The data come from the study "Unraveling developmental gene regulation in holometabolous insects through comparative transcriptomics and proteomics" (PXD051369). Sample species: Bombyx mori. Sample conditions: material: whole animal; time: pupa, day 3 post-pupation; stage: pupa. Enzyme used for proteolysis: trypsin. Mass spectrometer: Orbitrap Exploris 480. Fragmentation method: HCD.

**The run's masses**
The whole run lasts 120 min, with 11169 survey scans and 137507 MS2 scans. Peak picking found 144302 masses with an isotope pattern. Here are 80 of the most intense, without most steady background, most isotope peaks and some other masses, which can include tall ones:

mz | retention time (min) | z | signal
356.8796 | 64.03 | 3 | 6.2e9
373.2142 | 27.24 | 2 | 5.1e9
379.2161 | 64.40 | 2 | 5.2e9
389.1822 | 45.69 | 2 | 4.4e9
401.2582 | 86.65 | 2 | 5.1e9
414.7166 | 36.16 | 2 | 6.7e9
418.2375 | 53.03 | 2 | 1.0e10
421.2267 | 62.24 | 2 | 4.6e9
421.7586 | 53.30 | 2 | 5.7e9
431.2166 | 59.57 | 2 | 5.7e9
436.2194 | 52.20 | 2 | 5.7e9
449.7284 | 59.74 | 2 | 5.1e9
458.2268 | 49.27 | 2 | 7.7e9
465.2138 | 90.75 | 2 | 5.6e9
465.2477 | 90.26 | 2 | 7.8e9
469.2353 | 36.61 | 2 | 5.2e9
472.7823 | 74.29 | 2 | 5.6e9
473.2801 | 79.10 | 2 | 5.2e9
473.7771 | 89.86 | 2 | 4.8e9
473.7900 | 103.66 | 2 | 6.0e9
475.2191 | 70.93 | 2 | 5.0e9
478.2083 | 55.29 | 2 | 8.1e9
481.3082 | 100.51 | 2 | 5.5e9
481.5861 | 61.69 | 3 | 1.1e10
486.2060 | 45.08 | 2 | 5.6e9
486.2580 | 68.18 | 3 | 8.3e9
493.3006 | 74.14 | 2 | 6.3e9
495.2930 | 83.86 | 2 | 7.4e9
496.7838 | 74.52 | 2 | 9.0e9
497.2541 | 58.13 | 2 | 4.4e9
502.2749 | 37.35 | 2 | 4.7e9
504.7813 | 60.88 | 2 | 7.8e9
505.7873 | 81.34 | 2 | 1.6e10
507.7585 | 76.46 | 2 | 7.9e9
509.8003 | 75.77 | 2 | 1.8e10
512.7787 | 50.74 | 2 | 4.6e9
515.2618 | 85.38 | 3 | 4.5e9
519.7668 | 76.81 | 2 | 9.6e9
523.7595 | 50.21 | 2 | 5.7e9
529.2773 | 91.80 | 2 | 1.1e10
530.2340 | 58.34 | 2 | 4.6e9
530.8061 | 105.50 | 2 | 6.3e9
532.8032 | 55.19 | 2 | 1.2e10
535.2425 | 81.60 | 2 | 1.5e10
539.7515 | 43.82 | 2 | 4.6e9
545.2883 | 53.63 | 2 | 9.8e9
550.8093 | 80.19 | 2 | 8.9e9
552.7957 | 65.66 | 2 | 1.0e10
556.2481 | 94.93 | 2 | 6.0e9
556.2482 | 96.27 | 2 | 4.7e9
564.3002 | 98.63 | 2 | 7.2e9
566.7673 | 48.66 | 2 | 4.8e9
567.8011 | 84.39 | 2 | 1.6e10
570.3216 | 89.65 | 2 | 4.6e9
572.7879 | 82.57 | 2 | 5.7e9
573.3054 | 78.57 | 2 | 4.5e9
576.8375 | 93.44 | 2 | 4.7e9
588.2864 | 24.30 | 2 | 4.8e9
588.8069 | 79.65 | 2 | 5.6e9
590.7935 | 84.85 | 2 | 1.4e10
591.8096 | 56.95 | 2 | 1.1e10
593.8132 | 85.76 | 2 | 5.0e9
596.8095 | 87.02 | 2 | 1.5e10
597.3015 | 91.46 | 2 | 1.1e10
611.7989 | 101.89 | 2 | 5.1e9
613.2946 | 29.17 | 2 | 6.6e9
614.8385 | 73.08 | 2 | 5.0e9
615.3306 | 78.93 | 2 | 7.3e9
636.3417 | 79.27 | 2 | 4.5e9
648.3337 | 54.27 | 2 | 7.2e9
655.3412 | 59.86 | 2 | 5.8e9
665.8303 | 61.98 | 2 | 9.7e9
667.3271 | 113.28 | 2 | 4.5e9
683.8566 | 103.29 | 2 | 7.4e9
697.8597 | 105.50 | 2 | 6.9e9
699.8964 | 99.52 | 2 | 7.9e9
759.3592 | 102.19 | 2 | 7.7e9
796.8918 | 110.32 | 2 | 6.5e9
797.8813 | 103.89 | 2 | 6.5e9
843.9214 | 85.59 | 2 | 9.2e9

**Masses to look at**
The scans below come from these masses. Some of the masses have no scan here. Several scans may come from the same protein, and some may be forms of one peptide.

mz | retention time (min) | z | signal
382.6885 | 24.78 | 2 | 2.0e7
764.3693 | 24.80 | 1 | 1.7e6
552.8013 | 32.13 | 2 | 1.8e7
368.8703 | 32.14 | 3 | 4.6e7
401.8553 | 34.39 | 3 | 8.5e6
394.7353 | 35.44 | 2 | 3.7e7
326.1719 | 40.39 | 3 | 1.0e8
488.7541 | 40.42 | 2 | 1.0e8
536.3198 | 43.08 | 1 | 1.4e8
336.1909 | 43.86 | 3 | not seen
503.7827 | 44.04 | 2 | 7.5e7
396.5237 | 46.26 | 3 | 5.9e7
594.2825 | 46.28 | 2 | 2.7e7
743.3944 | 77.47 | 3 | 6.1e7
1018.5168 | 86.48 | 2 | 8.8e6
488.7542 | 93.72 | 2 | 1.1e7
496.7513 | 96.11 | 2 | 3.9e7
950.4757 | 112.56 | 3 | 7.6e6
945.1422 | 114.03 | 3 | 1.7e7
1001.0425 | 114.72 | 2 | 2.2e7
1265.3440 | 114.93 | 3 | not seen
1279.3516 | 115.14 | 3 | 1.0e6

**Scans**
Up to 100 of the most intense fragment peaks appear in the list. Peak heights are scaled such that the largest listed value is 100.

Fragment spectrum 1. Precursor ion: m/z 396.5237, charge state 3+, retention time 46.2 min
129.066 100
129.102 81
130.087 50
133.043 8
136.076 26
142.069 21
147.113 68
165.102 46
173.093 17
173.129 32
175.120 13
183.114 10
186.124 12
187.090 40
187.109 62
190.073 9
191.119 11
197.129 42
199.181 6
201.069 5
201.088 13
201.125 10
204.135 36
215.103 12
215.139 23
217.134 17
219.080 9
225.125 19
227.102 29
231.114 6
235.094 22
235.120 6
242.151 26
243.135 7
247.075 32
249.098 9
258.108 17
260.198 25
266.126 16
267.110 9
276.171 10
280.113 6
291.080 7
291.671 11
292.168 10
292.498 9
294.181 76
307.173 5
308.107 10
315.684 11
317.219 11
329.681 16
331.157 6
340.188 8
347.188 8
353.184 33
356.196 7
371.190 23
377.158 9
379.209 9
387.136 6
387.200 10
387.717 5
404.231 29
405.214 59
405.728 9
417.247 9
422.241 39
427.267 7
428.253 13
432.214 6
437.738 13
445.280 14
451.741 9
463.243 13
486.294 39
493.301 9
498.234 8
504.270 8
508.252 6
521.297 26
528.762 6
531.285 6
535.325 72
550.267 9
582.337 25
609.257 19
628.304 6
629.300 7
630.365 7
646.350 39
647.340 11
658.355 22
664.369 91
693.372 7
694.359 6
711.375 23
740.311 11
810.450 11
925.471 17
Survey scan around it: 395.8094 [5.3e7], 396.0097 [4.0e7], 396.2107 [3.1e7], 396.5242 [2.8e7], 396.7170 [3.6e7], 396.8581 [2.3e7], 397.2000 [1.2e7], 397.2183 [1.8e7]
Peptide call: MMDVEHQIGK (99%)
Protein: T-complex protein 1 subunit epsilon (101743807, A0A8R1WPM8)
Assignments: 147.11 (y1), 204.14 (y2), 317.22 (y3), 445.28 (y4), 582.34 (y5), 291.67 (y5²⁺), 711.38 (y6), 356.20 (y6²⁺), 810.45 (y7), 405.73 (y7²⁺), 925.47 (y8), 463.24 (y8²⁺), 528.76 (y9²⁺), 129.10 (y1-H2O), 130.09 (y1-NH3), 186.12 (y2-H2O), 187.11 (y2-NH3), 427.27 (y4-H2O), 428.25 (y4-NH3), 693.37 (y6-H2O), 694.36 (y6-NH3), 347.19 (y6-H2O²⁺), 235.09 (a2), 379.21 (internal HQI), 508.25 (internal EHQI)

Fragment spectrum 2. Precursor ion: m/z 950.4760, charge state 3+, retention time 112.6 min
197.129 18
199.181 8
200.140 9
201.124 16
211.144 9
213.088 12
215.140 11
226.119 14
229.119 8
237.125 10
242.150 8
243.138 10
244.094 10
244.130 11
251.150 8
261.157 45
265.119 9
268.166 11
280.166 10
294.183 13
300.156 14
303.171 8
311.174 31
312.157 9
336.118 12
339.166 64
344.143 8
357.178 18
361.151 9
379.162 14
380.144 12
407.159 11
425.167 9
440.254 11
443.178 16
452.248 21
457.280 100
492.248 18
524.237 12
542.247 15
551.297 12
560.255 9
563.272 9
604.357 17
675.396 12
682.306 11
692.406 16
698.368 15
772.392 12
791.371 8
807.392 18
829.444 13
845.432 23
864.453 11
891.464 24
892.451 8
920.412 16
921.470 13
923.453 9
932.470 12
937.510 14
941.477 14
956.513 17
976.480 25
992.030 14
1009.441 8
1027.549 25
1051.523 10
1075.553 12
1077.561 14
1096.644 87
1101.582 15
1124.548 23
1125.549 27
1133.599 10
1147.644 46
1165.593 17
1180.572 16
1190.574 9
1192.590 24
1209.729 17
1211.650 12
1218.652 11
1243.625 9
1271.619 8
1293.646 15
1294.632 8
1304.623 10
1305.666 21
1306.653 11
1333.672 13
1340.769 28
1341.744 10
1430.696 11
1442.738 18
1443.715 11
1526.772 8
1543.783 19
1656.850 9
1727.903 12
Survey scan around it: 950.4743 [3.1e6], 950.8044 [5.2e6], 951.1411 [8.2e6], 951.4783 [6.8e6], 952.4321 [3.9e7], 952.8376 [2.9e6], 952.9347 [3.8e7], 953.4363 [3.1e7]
Peptide call: IADGYEM[Oxidation]AAALALTHLDSVSEAFPVNK (99%)
Protein: T-complex protein 1 subunit epsilon (101743807, A0A8R1WPM8)
Assignments: 261.16 (y2), 457.28 (y4), 604.36 (y5), 891.46 (y8), 1077.56 (y10), 1192.59 (y11), 1305.67 (y12), 1442.74 (y13), 1543.78 (y14), 772.39 (y14²⁺), 1656.85 (y15), 1727.90 (y16), 864.45 (y16²⁺), 956.51 (y18²⁺), 992.03 (y19²⁺), 1027.55 (y20²⁺), 1165.59 (y22²⁺), 300.16 (b3), 357.18 (b4), 1009.44 (b10), 1306.65 (b13), 244.13 (y2-NH3), 440.25 (y4-NH3), 1526.77 (y14-NH3), 1133.60 (y22-CH4SO²⁺), 339.17 (b4-H2O), 244.09 (internal ADG), 311.17 (internal PVN), 336.12 (internal DGY), 407.16 (internal ADGY)
Looks chimeric with: ETETVMLPAVQAGLEALK (2+, m/z 950.50): 560.26 (b5), 1096.64 (y11), 1209.73 (y12), 1340.77 (y13)

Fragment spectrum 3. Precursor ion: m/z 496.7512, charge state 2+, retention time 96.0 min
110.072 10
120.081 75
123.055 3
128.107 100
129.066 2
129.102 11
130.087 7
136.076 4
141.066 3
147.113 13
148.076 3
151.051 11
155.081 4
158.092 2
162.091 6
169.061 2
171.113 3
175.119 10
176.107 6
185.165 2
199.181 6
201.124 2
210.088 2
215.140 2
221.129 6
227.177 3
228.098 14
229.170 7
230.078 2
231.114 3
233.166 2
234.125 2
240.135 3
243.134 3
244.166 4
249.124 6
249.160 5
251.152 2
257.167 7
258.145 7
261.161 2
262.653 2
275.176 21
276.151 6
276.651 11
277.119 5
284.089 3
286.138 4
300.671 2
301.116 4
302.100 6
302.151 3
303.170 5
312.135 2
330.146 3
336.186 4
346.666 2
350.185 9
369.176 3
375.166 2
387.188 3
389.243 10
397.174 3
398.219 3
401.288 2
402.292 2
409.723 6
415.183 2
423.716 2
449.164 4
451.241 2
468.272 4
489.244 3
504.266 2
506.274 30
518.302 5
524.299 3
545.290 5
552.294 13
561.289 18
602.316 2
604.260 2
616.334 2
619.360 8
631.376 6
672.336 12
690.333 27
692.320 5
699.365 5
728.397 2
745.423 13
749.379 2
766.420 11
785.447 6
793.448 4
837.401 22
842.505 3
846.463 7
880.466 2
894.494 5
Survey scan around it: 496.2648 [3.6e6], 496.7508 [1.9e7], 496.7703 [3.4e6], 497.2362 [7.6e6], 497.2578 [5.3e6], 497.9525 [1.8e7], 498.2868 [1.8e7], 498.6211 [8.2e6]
Peptide call: [Acetyl]-LFEGDLEK (90%)
Protein: Troponin T (692913, A0A8R2C620)
Assignments: 147.11 (y1), 276.15 (y2), 389.24 (y3), 504.27 (y4), 561.29 (y5), 690.33 (y6), 837.40 (y7), 303.17 (b2), 604.26 (b5), 129.10 (y1-H2O), 130.09 (y1-NH3), 258.15 (y2-H2O), 128.11 (a1), 275.18 (a2), 215.14 (internal LE-CO), 243.13 (internal LE), 249.12 (internal FE-CO), 277.12 (internal FE), 284.09 (internal EGD-H2O), 286.14 (internal GDL), 302.10 (internal EGD), 415.18 (internal EGDL), 449.16 (internal FEGD), 120.08 (imm(F))

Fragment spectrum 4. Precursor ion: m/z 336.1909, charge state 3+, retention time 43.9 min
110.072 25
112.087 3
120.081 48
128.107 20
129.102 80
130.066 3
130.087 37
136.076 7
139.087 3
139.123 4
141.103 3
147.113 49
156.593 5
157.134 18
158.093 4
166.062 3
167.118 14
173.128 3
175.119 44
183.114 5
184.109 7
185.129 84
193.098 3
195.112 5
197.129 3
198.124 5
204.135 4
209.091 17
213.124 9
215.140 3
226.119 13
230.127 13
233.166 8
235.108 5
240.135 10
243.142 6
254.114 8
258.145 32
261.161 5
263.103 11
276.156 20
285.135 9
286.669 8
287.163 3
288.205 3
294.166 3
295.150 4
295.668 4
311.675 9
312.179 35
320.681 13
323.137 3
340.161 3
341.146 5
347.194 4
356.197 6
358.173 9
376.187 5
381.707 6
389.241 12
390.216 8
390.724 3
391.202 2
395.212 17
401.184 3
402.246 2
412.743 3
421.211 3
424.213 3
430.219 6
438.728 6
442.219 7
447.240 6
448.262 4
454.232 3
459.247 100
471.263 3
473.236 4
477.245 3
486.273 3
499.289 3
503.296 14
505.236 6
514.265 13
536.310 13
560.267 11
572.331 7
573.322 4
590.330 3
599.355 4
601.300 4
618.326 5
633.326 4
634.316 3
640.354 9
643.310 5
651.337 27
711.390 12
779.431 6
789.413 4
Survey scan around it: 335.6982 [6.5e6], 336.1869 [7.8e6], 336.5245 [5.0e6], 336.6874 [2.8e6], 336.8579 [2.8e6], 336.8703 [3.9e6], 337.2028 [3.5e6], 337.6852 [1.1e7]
Peptide call: LNKDFLEK (99%)
Protein: Troponin T (692913, A0A8R2C620)
Assignments: 147.11 (y1), 276.16 (y2), 389.24 (y3), 536.31 (y4), 651.34 (y5), 779.43 (y6), 390.22 (y6²⁺), 447.24 (y7²⁺), 618.33 (b5), 129.10 (y1-H2O), 130.09 (y1-NH3), 258.15 (y2-H2O), 633.33 (y5-H2O), 634.32 (y5-NH3), 381.71 (y6-NH3²⁺), 438.73 (y7-NH3²⁺), 454.23 (b4-NH3), 601.30 (b5-NH3), 590.33 (a5), 358.17 (internal NKD), 376.19 (internal DFL), 120.08 (imm(F))
Looks chimeric with: IALAHTNLR (3+, m/z 336.87): 175.12 (y1), 185.13 (b2), 288.21 (y2), 402.25 (y3), 503.30 (y4), 640.35 (y5), 711.39 (y6)

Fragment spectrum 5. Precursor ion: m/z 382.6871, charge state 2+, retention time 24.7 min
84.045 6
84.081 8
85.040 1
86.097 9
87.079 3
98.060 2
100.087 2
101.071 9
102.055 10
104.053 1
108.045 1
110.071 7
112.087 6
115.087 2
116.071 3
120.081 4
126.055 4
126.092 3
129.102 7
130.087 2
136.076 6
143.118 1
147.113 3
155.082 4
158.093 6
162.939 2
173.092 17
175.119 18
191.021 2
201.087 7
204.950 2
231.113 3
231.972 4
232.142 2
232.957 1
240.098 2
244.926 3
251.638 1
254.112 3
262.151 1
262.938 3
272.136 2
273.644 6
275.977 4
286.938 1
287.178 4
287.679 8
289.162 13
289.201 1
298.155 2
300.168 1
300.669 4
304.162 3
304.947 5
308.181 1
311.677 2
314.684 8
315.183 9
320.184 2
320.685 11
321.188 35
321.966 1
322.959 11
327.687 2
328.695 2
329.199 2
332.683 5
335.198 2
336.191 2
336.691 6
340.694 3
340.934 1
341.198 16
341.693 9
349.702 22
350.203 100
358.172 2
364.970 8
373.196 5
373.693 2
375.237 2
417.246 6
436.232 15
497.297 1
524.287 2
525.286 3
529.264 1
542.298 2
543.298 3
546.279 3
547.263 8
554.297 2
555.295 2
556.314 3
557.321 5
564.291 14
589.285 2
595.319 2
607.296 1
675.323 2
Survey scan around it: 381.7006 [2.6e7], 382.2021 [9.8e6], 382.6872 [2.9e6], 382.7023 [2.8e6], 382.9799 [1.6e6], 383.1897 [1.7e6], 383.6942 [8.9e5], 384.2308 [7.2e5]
Peptide call: AEQFGGR (99%)
Protein: Troponin T (692913, A0A8R2C620)
Assignments: 175.12 (y1), 232.14 (y2), 289.16 (y3), 436.23 (y4), 564.29 (y5), 201.09 (b2), 158.09 (y1-NH3), 272.14 (y3-NH3), 547.26 (y5-NH3), 675.32 (y6-H2O), 173.09 (a2), 84.05 (imm(E-H2O)), 101.07 (imm(Q)), 102.06 (imm(E)), 112.09 (imm(R-NH3)), 120.08 (imm(F))

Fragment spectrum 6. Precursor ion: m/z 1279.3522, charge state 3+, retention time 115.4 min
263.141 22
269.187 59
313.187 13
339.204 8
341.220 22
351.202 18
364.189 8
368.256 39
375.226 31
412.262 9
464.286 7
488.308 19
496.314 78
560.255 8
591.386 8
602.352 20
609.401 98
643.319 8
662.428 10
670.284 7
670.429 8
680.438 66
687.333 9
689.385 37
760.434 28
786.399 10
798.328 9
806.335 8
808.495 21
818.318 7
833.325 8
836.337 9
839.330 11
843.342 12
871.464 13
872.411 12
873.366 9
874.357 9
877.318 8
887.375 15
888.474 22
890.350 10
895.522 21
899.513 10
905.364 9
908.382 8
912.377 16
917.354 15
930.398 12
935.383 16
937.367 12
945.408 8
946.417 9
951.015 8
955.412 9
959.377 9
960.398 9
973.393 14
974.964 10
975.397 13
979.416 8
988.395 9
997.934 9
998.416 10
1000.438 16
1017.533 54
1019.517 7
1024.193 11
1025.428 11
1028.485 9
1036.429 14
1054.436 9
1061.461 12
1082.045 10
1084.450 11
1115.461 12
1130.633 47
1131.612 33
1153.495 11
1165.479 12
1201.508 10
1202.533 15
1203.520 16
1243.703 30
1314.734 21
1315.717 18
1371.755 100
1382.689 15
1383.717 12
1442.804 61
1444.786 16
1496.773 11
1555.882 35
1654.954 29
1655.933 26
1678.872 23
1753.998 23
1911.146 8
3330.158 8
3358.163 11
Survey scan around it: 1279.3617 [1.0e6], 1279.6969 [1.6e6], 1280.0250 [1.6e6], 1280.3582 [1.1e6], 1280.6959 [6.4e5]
Peptide call: [Acetyl]-LLVQLAQSQDDEIGDGTTGVVVLAGALLEQASNLLDK (90%)
Protein: T-complex protein 1 subunit epsilon (101743807, A0A8R1WPM8)
Assignments: 375.23 (y3), 488.31 (y4), 602.35 (y5), 689.39 (y6), 760.43 (y7), 888.47 (y8), 1017.53 (y9), 1243.70 (y11), 1314.73 (y12), 1371.76 (y13), 1442.80 (y14), 1555.88 (y15), 1654.95 (y16), 1754.00 (y17), 269.19 (b2), 368.26 (b3), 496.31 (b4), 609.40 (b5), 680.44 (b6), 808.50 (b7), 895.52 (b8), 1382.69 (b12), 871.46 (y8-NH3), 591.39 (b5-H2O), 662.43 (b6-H2O), 313.19 (internal QLA), 341.22 (internal LVQ)

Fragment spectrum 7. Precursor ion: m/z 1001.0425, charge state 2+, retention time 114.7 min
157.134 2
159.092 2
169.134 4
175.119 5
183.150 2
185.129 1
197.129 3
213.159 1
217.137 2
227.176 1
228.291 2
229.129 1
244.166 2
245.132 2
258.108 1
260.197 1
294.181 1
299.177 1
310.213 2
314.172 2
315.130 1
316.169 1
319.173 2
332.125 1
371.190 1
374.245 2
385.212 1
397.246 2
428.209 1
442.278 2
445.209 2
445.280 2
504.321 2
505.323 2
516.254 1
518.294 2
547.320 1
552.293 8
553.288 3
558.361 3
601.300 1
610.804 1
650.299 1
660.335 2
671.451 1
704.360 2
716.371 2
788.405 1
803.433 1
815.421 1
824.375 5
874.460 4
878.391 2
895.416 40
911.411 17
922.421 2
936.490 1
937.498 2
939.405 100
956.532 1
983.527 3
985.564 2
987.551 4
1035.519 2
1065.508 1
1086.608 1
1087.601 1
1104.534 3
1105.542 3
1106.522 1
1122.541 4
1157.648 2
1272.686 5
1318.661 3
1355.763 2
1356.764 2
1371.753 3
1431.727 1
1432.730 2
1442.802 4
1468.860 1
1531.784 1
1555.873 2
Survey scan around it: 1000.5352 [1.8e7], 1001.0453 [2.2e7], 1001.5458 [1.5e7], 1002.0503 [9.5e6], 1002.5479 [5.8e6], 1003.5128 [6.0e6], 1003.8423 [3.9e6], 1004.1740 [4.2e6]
Peptide call: LMAEIAVDAVLAVADLETR via the M+1 peak (90%)
Protein: T-complex protein 1 subunit epsilon (101743807, A0A8R1WPM8)
Assignments: 175.12 (y1), 518.29 (y4), 704.36 (y6), 803.43 (y7), 874.46 (y8), 987.55 (y9), 1086.61 (y10), 1157.65 (y11), 1272.69 (y12), 1371.75 (y13), 1442.80 (y14), 1555.87 (y15), 245.13 (b2), 316.17 (b3), 445.21 (b4), 217.14 (a2)

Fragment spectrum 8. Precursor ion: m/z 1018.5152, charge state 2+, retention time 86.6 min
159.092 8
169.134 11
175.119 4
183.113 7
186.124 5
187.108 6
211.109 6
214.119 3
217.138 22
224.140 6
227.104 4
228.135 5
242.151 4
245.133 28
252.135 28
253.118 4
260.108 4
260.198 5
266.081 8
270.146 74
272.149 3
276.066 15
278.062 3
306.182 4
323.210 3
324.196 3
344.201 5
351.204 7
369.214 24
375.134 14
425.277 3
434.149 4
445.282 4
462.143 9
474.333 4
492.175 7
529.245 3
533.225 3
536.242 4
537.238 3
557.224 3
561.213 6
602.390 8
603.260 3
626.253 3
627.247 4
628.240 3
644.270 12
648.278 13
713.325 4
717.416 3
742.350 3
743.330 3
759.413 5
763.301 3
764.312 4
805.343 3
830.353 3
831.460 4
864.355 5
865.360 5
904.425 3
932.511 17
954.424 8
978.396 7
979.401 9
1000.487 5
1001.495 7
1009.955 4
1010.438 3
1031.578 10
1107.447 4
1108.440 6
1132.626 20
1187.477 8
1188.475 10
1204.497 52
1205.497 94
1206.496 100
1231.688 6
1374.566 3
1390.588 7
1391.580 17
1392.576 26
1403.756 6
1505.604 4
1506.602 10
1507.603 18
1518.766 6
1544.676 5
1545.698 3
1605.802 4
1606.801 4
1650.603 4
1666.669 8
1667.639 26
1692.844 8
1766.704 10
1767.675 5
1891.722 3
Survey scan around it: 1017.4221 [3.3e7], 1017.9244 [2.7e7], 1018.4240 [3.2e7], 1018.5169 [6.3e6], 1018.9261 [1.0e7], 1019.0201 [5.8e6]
Peptide call: LMVSSDGDVTVTNDGATILK (99%)
Protein: T-complex protein 1 subunit epsilon (101743807, A0A8R1WPM8)
Assignments: 260.20 (y2), 474.33 (y4), 602.39 (y6), 717.42 (y7), 831.46 (y8), 932.51 (y9), 1031.58 (y10), 1132.63 (y11), 1231.69 (y12), 1403.76 (y14), 1518.77 (y15), 1605.80 (y16), 1692.84 (y17), 245.13 (b2), 344.20 (b3), 805.34 (b8), 217.14 (a2), 1606.80 (y16 iso1)

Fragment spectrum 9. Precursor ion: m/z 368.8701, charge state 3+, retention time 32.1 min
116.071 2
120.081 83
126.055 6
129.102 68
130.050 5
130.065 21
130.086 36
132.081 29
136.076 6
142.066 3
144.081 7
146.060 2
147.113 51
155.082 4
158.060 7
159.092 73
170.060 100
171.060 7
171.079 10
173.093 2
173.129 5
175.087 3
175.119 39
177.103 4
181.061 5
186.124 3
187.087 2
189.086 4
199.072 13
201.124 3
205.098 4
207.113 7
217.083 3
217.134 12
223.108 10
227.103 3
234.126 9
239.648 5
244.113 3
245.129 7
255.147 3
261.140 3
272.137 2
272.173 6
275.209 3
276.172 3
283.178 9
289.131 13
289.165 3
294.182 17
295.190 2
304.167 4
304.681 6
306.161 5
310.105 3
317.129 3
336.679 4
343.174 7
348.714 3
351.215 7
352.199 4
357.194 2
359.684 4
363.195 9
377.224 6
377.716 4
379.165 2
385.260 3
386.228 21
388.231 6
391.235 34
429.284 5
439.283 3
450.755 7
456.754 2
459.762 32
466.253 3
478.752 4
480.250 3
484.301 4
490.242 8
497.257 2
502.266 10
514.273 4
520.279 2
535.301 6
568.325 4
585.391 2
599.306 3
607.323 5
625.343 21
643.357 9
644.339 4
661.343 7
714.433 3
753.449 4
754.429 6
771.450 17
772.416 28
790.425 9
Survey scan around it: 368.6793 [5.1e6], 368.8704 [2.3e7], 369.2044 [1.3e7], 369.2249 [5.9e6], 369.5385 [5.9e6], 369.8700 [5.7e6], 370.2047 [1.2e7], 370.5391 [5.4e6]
Peptide call: WFGERPGKK (99%)
Protein: Troponin T (692913, A0A8R2C620)
Assignments: 147.11 (y1), 275.21 (y2), 429.28 (y4), 585.39 (y5), 714.43 (y6), 771.45 (y7), 386.23 (y7²⁺), 459.76 (y8²⁺), 129.10 (y1-H2O), 130.09 (y1-NH3), 348.71 (y6-H2O²⁺), 754.43 (y7-NH3), 377.22 (y7-H2O²⁺), 377.72 (y7-NH3²⁺), 450.76 (y8-H2O²⁺), 306.16 (a2), 363.20 (p-NH3³⁺), 283.18 (internal PGK), 343.17 (internal GER), 439.28 (internal RPGK), 490.24 (internal FGER), 120.08 (imm(F)), 159.09 (imm(W))

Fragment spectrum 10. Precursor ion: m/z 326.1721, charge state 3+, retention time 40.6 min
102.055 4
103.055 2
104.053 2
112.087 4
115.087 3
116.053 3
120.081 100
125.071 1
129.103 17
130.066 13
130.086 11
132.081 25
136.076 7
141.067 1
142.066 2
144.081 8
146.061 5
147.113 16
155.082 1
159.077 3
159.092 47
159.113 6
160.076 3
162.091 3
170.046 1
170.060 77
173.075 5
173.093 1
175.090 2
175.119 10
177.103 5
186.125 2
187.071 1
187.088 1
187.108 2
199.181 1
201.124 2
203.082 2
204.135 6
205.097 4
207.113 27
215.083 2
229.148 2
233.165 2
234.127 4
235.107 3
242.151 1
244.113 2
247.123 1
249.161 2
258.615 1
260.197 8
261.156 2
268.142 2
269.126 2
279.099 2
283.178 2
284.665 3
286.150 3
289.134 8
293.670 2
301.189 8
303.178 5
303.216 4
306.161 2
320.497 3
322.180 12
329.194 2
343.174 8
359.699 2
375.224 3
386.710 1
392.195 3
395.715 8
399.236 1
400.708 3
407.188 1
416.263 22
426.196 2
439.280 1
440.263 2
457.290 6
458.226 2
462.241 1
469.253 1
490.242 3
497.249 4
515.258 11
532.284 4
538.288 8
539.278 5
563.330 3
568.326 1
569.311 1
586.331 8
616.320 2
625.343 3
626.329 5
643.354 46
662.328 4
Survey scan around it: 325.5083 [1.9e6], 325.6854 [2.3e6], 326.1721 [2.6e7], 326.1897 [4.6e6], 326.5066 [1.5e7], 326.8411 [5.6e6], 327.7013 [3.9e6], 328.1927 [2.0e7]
Relative to scan 9, the neutral mass is about 128.09 Da lighter. Recurring here: that scan's y1. Moved by the same mass, divided by the ion's charge: that scan's y4 to 301.19 (y3 here), y5 to 457.29 (y4 here), y6 to 586.33 (y5 here), y7 to 643.35 (y6 here), y7²⁺ to 322.18 (y6²⁺ here).
Peptide call: WFGERPGK (99%)
Protein: Troponin T (692913, A0A8R2C620)
Assignments: 147.11 (y1), 204.14 (y2), 301.19 (y3), 457.29 (y4), 229.15 (y4²⁺), 586.33 (y5), 293.67 (y5²⁺), 643.35 (y6), 322.18 (y6²⁺), 395.72 (y7²⁺), 129.10 (y1-H2O), 130.09 (y1-NH3), 186.13 (y2-H2O), 187.11 (y2-NH3), 283.18 (y3-H2O), 439.28 (y4-H2O), 440.26 (y4-NH3), 568.33 (y5-H2O), 569.31 (y5-NH3), 284.67 (y5-H2O²⁺), 625.34 (y6-H2O), 626.33 (y6-NH3), 386.71 (y7-H2O²⁺), 407.19 (b7-NH3²⁺), 306.16 (a2), 320.50 (p-NH3³⁺), 155.08 (internal PG), 159.08 (internal GE-CO), 177.10 (internal FG-CO), 187.07 (internal GE), 205.10 (internal FG), 268.14 (internal ER-H2O), 286.15 (internal ER), 343.17 (internal GER), 490.24 (internal FGER), 102.06 (imm(E)), 112.09 (imm(R-NH3)), 120.08 (imm(F)), 159.09 (imm(W))

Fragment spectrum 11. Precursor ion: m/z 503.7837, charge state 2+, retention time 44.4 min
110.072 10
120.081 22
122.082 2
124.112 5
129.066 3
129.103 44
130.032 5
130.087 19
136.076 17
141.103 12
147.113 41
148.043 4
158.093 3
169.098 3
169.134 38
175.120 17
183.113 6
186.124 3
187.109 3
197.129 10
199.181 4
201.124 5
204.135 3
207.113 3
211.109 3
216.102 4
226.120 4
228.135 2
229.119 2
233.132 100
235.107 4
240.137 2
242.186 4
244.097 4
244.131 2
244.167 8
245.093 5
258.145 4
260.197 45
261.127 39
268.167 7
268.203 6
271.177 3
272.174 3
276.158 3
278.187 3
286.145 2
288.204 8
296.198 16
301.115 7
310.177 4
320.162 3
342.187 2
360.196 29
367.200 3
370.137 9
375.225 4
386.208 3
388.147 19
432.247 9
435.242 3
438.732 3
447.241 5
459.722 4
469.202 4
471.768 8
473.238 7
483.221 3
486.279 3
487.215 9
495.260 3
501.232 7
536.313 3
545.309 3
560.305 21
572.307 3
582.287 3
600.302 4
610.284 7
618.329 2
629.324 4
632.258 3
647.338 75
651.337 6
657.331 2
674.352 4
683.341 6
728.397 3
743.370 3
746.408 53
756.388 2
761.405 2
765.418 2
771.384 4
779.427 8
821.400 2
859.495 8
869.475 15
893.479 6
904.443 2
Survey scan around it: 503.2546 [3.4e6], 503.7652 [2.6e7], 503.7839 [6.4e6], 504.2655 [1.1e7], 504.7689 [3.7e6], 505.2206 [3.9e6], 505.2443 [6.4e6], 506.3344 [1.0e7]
The same neutral mass as scan 4, in a different charge state. Recurring here: scan 4's b5, y1, y2, y4, y5, y6 and y7²⁺.
Peptide call: LNKDFLEK (90%)
Protein: Troponin T (692913, A0A8R2C620)
Assignments: 147.11 (y1), 276.16 (y2), 536.31 (y4), 651.34 (y5), 779.43 (y6), 893.48 (y7), 447.24 (y7²⁺), 228.14 (b2), 618.33 (b5), 129.10 (y1-H2O), 130.09 (y1-NH3), 258.15 (y2-H2O), 438.73 (y7-NH3²⁺), 211.11 (b2-NH3), 120.08 (imm(F))
Looks chimeric with: M[Oxidation]LVSGAGDIK (2+, m/z 503.76): 260.20 (y2), 261.13 (b2), 360.20 (b3), 375.23 (y3), 432.25 (y4), 560.31 (y6), 647.34 (y7), 746.41 (y8), 859.50 (y9)

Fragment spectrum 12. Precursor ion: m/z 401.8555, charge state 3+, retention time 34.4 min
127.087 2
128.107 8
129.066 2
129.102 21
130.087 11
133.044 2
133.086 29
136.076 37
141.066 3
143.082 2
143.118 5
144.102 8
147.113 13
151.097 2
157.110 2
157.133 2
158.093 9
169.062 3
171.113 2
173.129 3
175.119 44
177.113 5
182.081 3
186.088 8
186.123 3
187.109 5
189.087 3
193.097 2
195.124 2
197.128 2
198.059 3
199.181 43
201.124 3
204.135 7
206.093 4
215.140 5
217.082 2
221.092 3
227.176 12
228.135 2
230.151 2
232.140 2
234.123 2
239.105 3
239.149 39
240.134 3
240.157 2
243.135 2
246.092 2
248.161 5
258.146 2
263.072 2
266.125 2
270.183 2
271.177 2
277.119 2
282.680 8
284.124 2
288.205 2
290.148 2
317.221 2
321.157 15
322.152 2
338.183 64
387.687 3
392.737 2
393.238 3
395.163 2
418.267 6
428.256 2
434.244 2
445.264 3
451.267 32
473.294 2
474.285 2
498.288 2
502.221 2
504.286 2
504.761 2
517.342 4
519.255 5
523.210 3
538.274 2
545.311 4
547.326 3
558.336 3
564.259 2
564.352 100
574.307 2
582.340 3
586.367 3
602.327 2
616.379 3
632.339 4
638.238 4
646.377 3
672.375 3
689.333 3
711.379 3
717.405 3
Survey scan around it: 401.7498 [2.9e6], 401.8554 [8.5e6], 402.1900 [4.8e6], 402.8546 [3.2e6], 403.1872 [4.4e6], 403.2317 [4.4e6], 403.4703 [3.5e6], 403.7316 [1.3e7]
Compared with scan 1, this peptide measures about 16.00 Da heavier. Recurring here: scan 1's y1, y2, y3, y5 and y6.
Peptide call: MM[Oxidation]DVEHQIGK (55%); or M[Oxidation]MDVEHQIGK (35%)
Protein: T-complex protein 1 subunit epsilon (101743807, A0A8R1WPM8)
Assignments, taking the likeliest candidate: 147.11 (y1), 204.14 (y2), 317.22 (y3), 582.34 (y5), 711.38 (y6), 129.10 (y1-H2O), 130.09 (y1-NH3), 186.12 (y2-H2O), 187.11 (y2-NH3), 428.26 (y4-NH3)

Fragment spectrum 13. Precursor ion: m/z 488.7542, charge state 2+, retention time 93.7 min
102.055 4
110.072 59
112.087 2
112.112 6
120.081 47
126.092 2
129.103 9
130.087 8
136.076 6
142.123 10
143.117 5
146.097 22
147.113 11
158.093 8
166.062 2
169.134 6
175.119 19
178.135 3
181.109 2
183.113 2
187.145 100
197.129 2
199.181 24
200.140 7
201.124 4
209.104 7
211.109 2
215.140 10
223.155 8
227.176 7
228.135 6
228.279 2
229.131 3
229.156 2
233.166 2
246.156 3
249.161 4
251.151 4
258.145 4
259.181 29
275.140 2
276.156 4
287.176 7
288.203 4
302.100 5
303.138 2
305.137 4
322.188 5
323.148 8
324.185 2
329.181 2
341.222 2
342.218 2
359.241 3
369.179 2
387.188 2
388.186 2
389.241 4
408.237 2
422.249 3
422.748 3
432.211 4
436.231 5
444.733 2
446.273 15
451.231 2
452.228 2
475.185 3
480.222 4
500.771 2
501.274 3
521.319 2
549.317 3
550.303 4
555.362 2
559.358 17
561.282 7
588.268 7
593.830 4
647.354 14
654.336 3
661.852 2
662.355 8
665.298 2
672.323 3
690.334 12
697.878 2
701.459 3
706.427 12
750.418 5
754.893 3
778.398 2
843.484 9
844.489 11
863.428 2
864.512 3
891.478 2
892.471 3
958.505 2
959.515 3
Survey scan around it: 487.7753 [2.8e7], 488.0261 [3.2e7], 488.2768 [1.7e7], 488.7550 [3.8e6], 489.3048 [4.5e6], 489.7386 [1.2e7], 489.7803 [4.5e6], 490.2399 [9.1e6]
Peptide call: unassigned

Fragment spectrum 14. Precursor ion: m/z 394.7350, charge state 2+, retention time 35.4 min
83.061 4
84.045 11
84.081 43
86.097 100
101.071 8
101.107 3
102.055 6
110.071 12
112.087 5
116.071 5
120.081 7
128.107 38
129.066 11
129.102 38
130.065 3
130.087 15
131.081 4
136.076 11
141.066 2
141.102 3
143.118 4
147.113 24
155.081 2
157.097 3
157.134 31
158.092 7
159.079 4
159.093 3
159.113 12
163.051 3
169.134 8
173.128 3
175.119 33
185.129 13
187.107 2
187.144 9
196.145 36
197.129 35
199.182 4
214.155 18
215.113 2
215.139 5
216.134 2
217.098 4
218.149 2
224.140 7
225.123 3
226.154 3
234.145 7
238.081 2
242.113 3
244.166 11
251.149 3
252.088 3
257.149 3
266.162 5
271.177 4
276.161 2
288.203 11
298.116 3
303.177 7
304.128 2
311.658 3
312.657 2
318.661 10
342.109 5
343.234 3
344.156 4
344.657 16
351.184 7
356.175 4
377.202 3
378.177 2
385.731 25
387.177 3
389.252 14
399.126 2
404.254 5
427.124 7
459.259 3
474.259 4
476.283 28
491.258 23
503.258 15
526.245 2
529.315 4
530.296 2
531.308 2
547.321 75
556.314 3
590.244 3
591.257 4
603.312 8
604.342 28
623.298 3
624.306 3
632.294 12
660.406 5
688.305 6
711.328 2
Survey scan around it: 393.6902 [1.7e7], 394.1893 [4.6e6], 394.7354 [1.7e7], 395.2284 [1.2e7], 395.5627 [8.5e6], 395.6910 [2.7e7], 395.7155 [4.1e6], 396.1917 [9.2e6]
Peptide call: QIASTLR (98%)
Protein: T-complex protein 1 subunit epsilon (101743807, A0A8R1WPM8)
Assignments: 175.12 (y1), 288.20 (y2), 389.25 (y3), 476.28 (y4), 547.32 (y5), 660.41 (y6), 158.09 (y1-NH3), 271.18 (y2-NH3), 459.26 (y4-NH3), 529.32 (y5-H2O), 530.30 (y5-NH3), 224.14 (b2-H2O), 225.12 (b2-NH3), 101.07 (a1), 214.16 (a2), 385.73 (p-H2O²⁺), 84.05 (imm(Q-NH3)), 86.10 (imm(L/I)), 112.09 (imm(R-NH3))

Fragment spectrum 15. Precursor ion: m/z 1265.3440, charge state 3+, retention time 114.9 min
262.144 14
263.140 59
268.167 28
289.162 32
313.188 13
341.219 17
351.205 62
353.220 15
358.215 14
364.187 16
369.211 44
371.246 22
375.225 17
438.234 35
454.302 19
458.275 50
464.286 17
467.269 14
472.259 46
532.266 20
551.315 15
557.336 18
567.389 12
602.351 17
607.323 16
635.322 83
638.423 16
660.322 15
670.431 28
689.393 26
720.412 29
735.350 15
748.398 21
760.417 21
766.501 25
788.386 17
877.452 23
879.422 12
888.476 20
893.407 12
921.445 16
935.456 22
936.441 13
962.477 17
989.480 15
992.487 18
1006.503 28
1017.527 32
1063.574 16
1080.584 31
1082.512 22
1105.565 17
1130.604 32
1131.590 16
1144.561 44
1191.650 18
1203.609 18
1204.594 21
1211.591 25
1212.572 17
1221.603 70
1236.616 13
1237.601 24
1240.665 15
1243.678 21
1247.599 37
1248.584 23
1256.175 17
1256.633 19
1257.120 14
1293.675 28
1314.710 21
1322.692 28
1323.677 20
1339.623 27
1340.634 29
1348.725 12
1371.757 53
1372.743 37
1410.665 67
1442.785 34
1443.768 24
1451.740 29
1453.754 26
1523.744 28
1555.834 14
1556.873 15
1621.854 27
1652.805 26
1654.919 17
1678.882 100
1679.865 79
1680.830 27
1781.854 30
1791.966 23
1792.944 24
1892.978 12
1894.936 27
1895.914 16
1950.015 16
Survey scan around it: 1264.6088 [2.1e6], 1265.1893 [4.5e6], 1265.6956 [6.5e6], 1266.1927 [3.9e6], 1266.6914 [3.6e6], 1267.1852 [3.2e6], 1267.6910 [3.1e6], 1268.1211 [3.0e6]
Against scan 6, this peptide measures about 42.02 Da lighter. The peaks in common include scan 6's y7, y8, y9, y11, y12, y13, y14 and y16. Shifted by that mass: scan 6's b5 to 567.39, b6 to 638.42.
Peptide call: LLVQLAQSQDDEIGDGTTGVVVLAGALLEQASNLLDK (90%)
Protein: T-complex protein 1 subunit epsilon (101743807, A0A8R1WPM8)
Assignments: 262.14 (y2), 375.23 (y3), 602.35 (y5), 689.39 (y6), 760.42 (y7), 888.48 (y8), 1017.53 (y9), 1130.60 (y10), 1243.68 (y11), 1314.71 (y12), 1371.76 (y13), 1442.79 (y14), 1654.92 (y16), 454.30 (b4), 567.39 (b5), 638.42 (b6), 1453.75 (b13)

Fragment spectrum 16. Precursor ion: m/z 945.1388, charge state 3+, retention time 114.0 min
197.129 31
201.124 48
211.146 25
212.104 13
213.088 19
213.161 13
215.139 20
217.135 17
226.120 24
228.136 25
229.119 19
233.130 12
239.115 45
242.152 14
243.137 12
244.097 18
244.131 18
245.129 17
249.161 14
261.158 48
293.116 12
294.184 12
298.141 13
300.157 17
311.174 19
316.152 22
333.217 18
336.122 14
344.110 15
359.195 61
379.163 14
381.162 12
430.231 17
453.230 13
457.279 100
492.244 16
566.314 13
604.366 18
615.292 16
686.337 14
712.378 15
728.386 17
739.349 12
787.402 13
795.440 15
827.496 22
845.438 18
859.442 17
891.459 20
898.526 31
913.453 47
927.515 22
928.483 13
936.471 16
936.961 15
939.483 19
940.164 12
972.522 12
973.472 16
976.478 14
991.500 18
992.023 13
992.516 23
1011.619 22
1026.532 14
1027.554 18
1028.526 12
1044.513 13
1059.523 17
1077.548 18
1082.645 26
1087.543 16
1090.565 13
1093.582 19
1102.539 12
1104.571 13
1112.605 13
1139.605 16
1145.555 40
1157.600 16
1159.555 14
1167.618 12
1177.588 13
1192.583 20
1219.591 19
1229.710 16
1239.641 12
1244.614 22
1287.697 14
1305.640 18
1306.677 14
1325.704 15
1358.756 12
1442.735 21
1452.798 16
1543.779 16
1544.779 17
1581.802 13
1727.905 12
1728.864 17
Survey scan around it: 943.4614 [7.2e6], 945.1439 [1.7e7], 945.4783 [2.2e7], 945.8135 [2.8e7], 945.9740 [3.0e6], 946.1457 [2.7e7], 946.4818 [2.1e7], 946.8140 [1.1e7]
Against scan 2, the neutral mass is about 16.01 Da lighter. Recurring here: that scan's y8, y10, y11, y13, y14, y16, y19²⁺ and y20²⁺. Shifted by that mass, divided by the ion's charge: scan 2's y22²⁺ to 1157.60.
Peptide call: IADGYEMAAALALTHLDSVSEAFPVNK (90%)
Protein: T-complex protein 1 subunit epsilon (101743807, A0A8R1WPM8)
Assignments: 261.16 (y2), 457.28 (y4), 891.46 (y8), 1077.55 (y10), 1192.58 (y11), 1442.74 (y13), 1543.78 (y14), 1727.91 (y16), 992.02 (y19²⁺), 1027.55 (y20²⁺), 1157.60 (y22²⁺), 300.16 (b3), 244.13 (y2-NH3), 787.40 (y7-NH3), 972.52 (y9-H2O), 1159.56 (b12-H2O), 913.45 (b18-H2O²⁺), 298.14 (internal LDS-H2O), 311.17 (internal PVN), 316.15 (internal LDS), 336.12 (internal DGY), 992.52 (y19²⁺ iso1), 1544.78 (y14 iso1)

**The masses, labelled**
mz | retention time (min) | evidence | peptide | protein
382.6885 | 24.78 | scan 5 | AEQFGGR | Troponin T (A0A8R2C620)
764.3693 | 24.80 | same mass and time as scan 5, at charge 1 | AEQFGGR | Troponin T (A0A8R2C620)
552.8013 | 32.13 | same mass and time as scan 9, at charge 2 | WFGERPGKK | Troponin T (A0A8R2C620)
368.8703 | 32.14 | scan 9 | WFGERPGKK | Troponin T (A0A8R2C620)
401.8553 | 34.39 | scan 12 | MM[Oxidation]DVEHQIGK (site uncertain) | T-complex protein 1 subunit epsilon (A0A8R1WPM8)
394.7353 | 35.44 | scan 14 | QIASTLR | T-complex protein 1 subunit epsilon (A0A8R1WPM8)
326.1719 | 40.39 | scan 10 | WFGERPGK | Troponin T (A0A8R2C620)
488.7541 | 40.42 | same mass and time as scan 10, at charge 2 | WFGERPGK | Troponin T (A0A8R2C620)
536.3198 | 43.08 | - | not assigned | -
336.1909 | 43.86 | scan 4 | LNKDFLEK | Troponin T (A0A8R2C620)
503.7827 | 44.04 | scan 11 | LNKDFLEK | Troponin T (A0A8R2C620)
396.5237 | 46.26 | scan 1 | MMDVEHQIGK | T-complex protein 1 subunit epsilon (A0A8R1WPM8)
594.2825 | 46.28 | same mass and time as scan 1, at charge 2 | MMDVEHQIGK | T-complex protein 1 subunit epsilon (A0A8R1WPM8)
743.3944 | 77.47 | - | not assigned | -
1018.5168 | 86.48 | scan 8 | LMVSSDGDVTVTNDGATILK | T-complex protein 1 subunit epsilon (A0A8R1WPM8)
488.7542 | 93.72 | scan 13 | not assigned | -
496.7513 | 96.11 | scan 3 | [Acetyl]-LFEGDLEK | Troponin T (A0A8R2C620)
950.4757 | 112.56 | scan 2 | IADGYEM[Oxidation]AAALALTHLDSVSEAFPVNK | T-complex protein 1 subunit epsilon (A0A8R1WPM8)
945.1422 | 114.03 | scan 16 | IADGYEMAAALALTHLDSVSEAFPVNK | T-complex protein 1 subunit epsilon (A0A8R1WPM8)
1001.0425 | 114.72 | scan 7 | LMAEIAVDAVLAVADLETR via the M+1 peak | T-complex protein 1 subunit epsilon (A0A8R1WPM8)
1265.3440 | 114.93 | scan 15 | LLVQLAQSQDDEIGDGTTGVVVLAGALLEQASNLLDK | T-complex protein 1 subunit epsilon (A0A8R1WPM8)
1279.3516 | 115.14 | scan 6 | [Acetyl]-LLVQLAQSQDDEIGDGTTGVVVLAGALLEQASNLLDK | T-complex protein 1 subunit epsilon (A0A8R1WPM8)

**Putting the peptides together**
- Scans 1, 2, 6, 7, 8, 12, 14, 15 and 16: 6 peptides of T-complex protein 1 subunit epsilon (101743807, A0A8R1WPM8). These scans cover residues 44-50, 61-127, 134-160 and 185-203 of its 542 residues.
- Scans 3, 4, 5, 9, 10 and 11: 5 peptides of Troponin T (692913, A0A8R2C620). These scans cover residues 285-300, 306-312 and 320-328 of its 389 residues.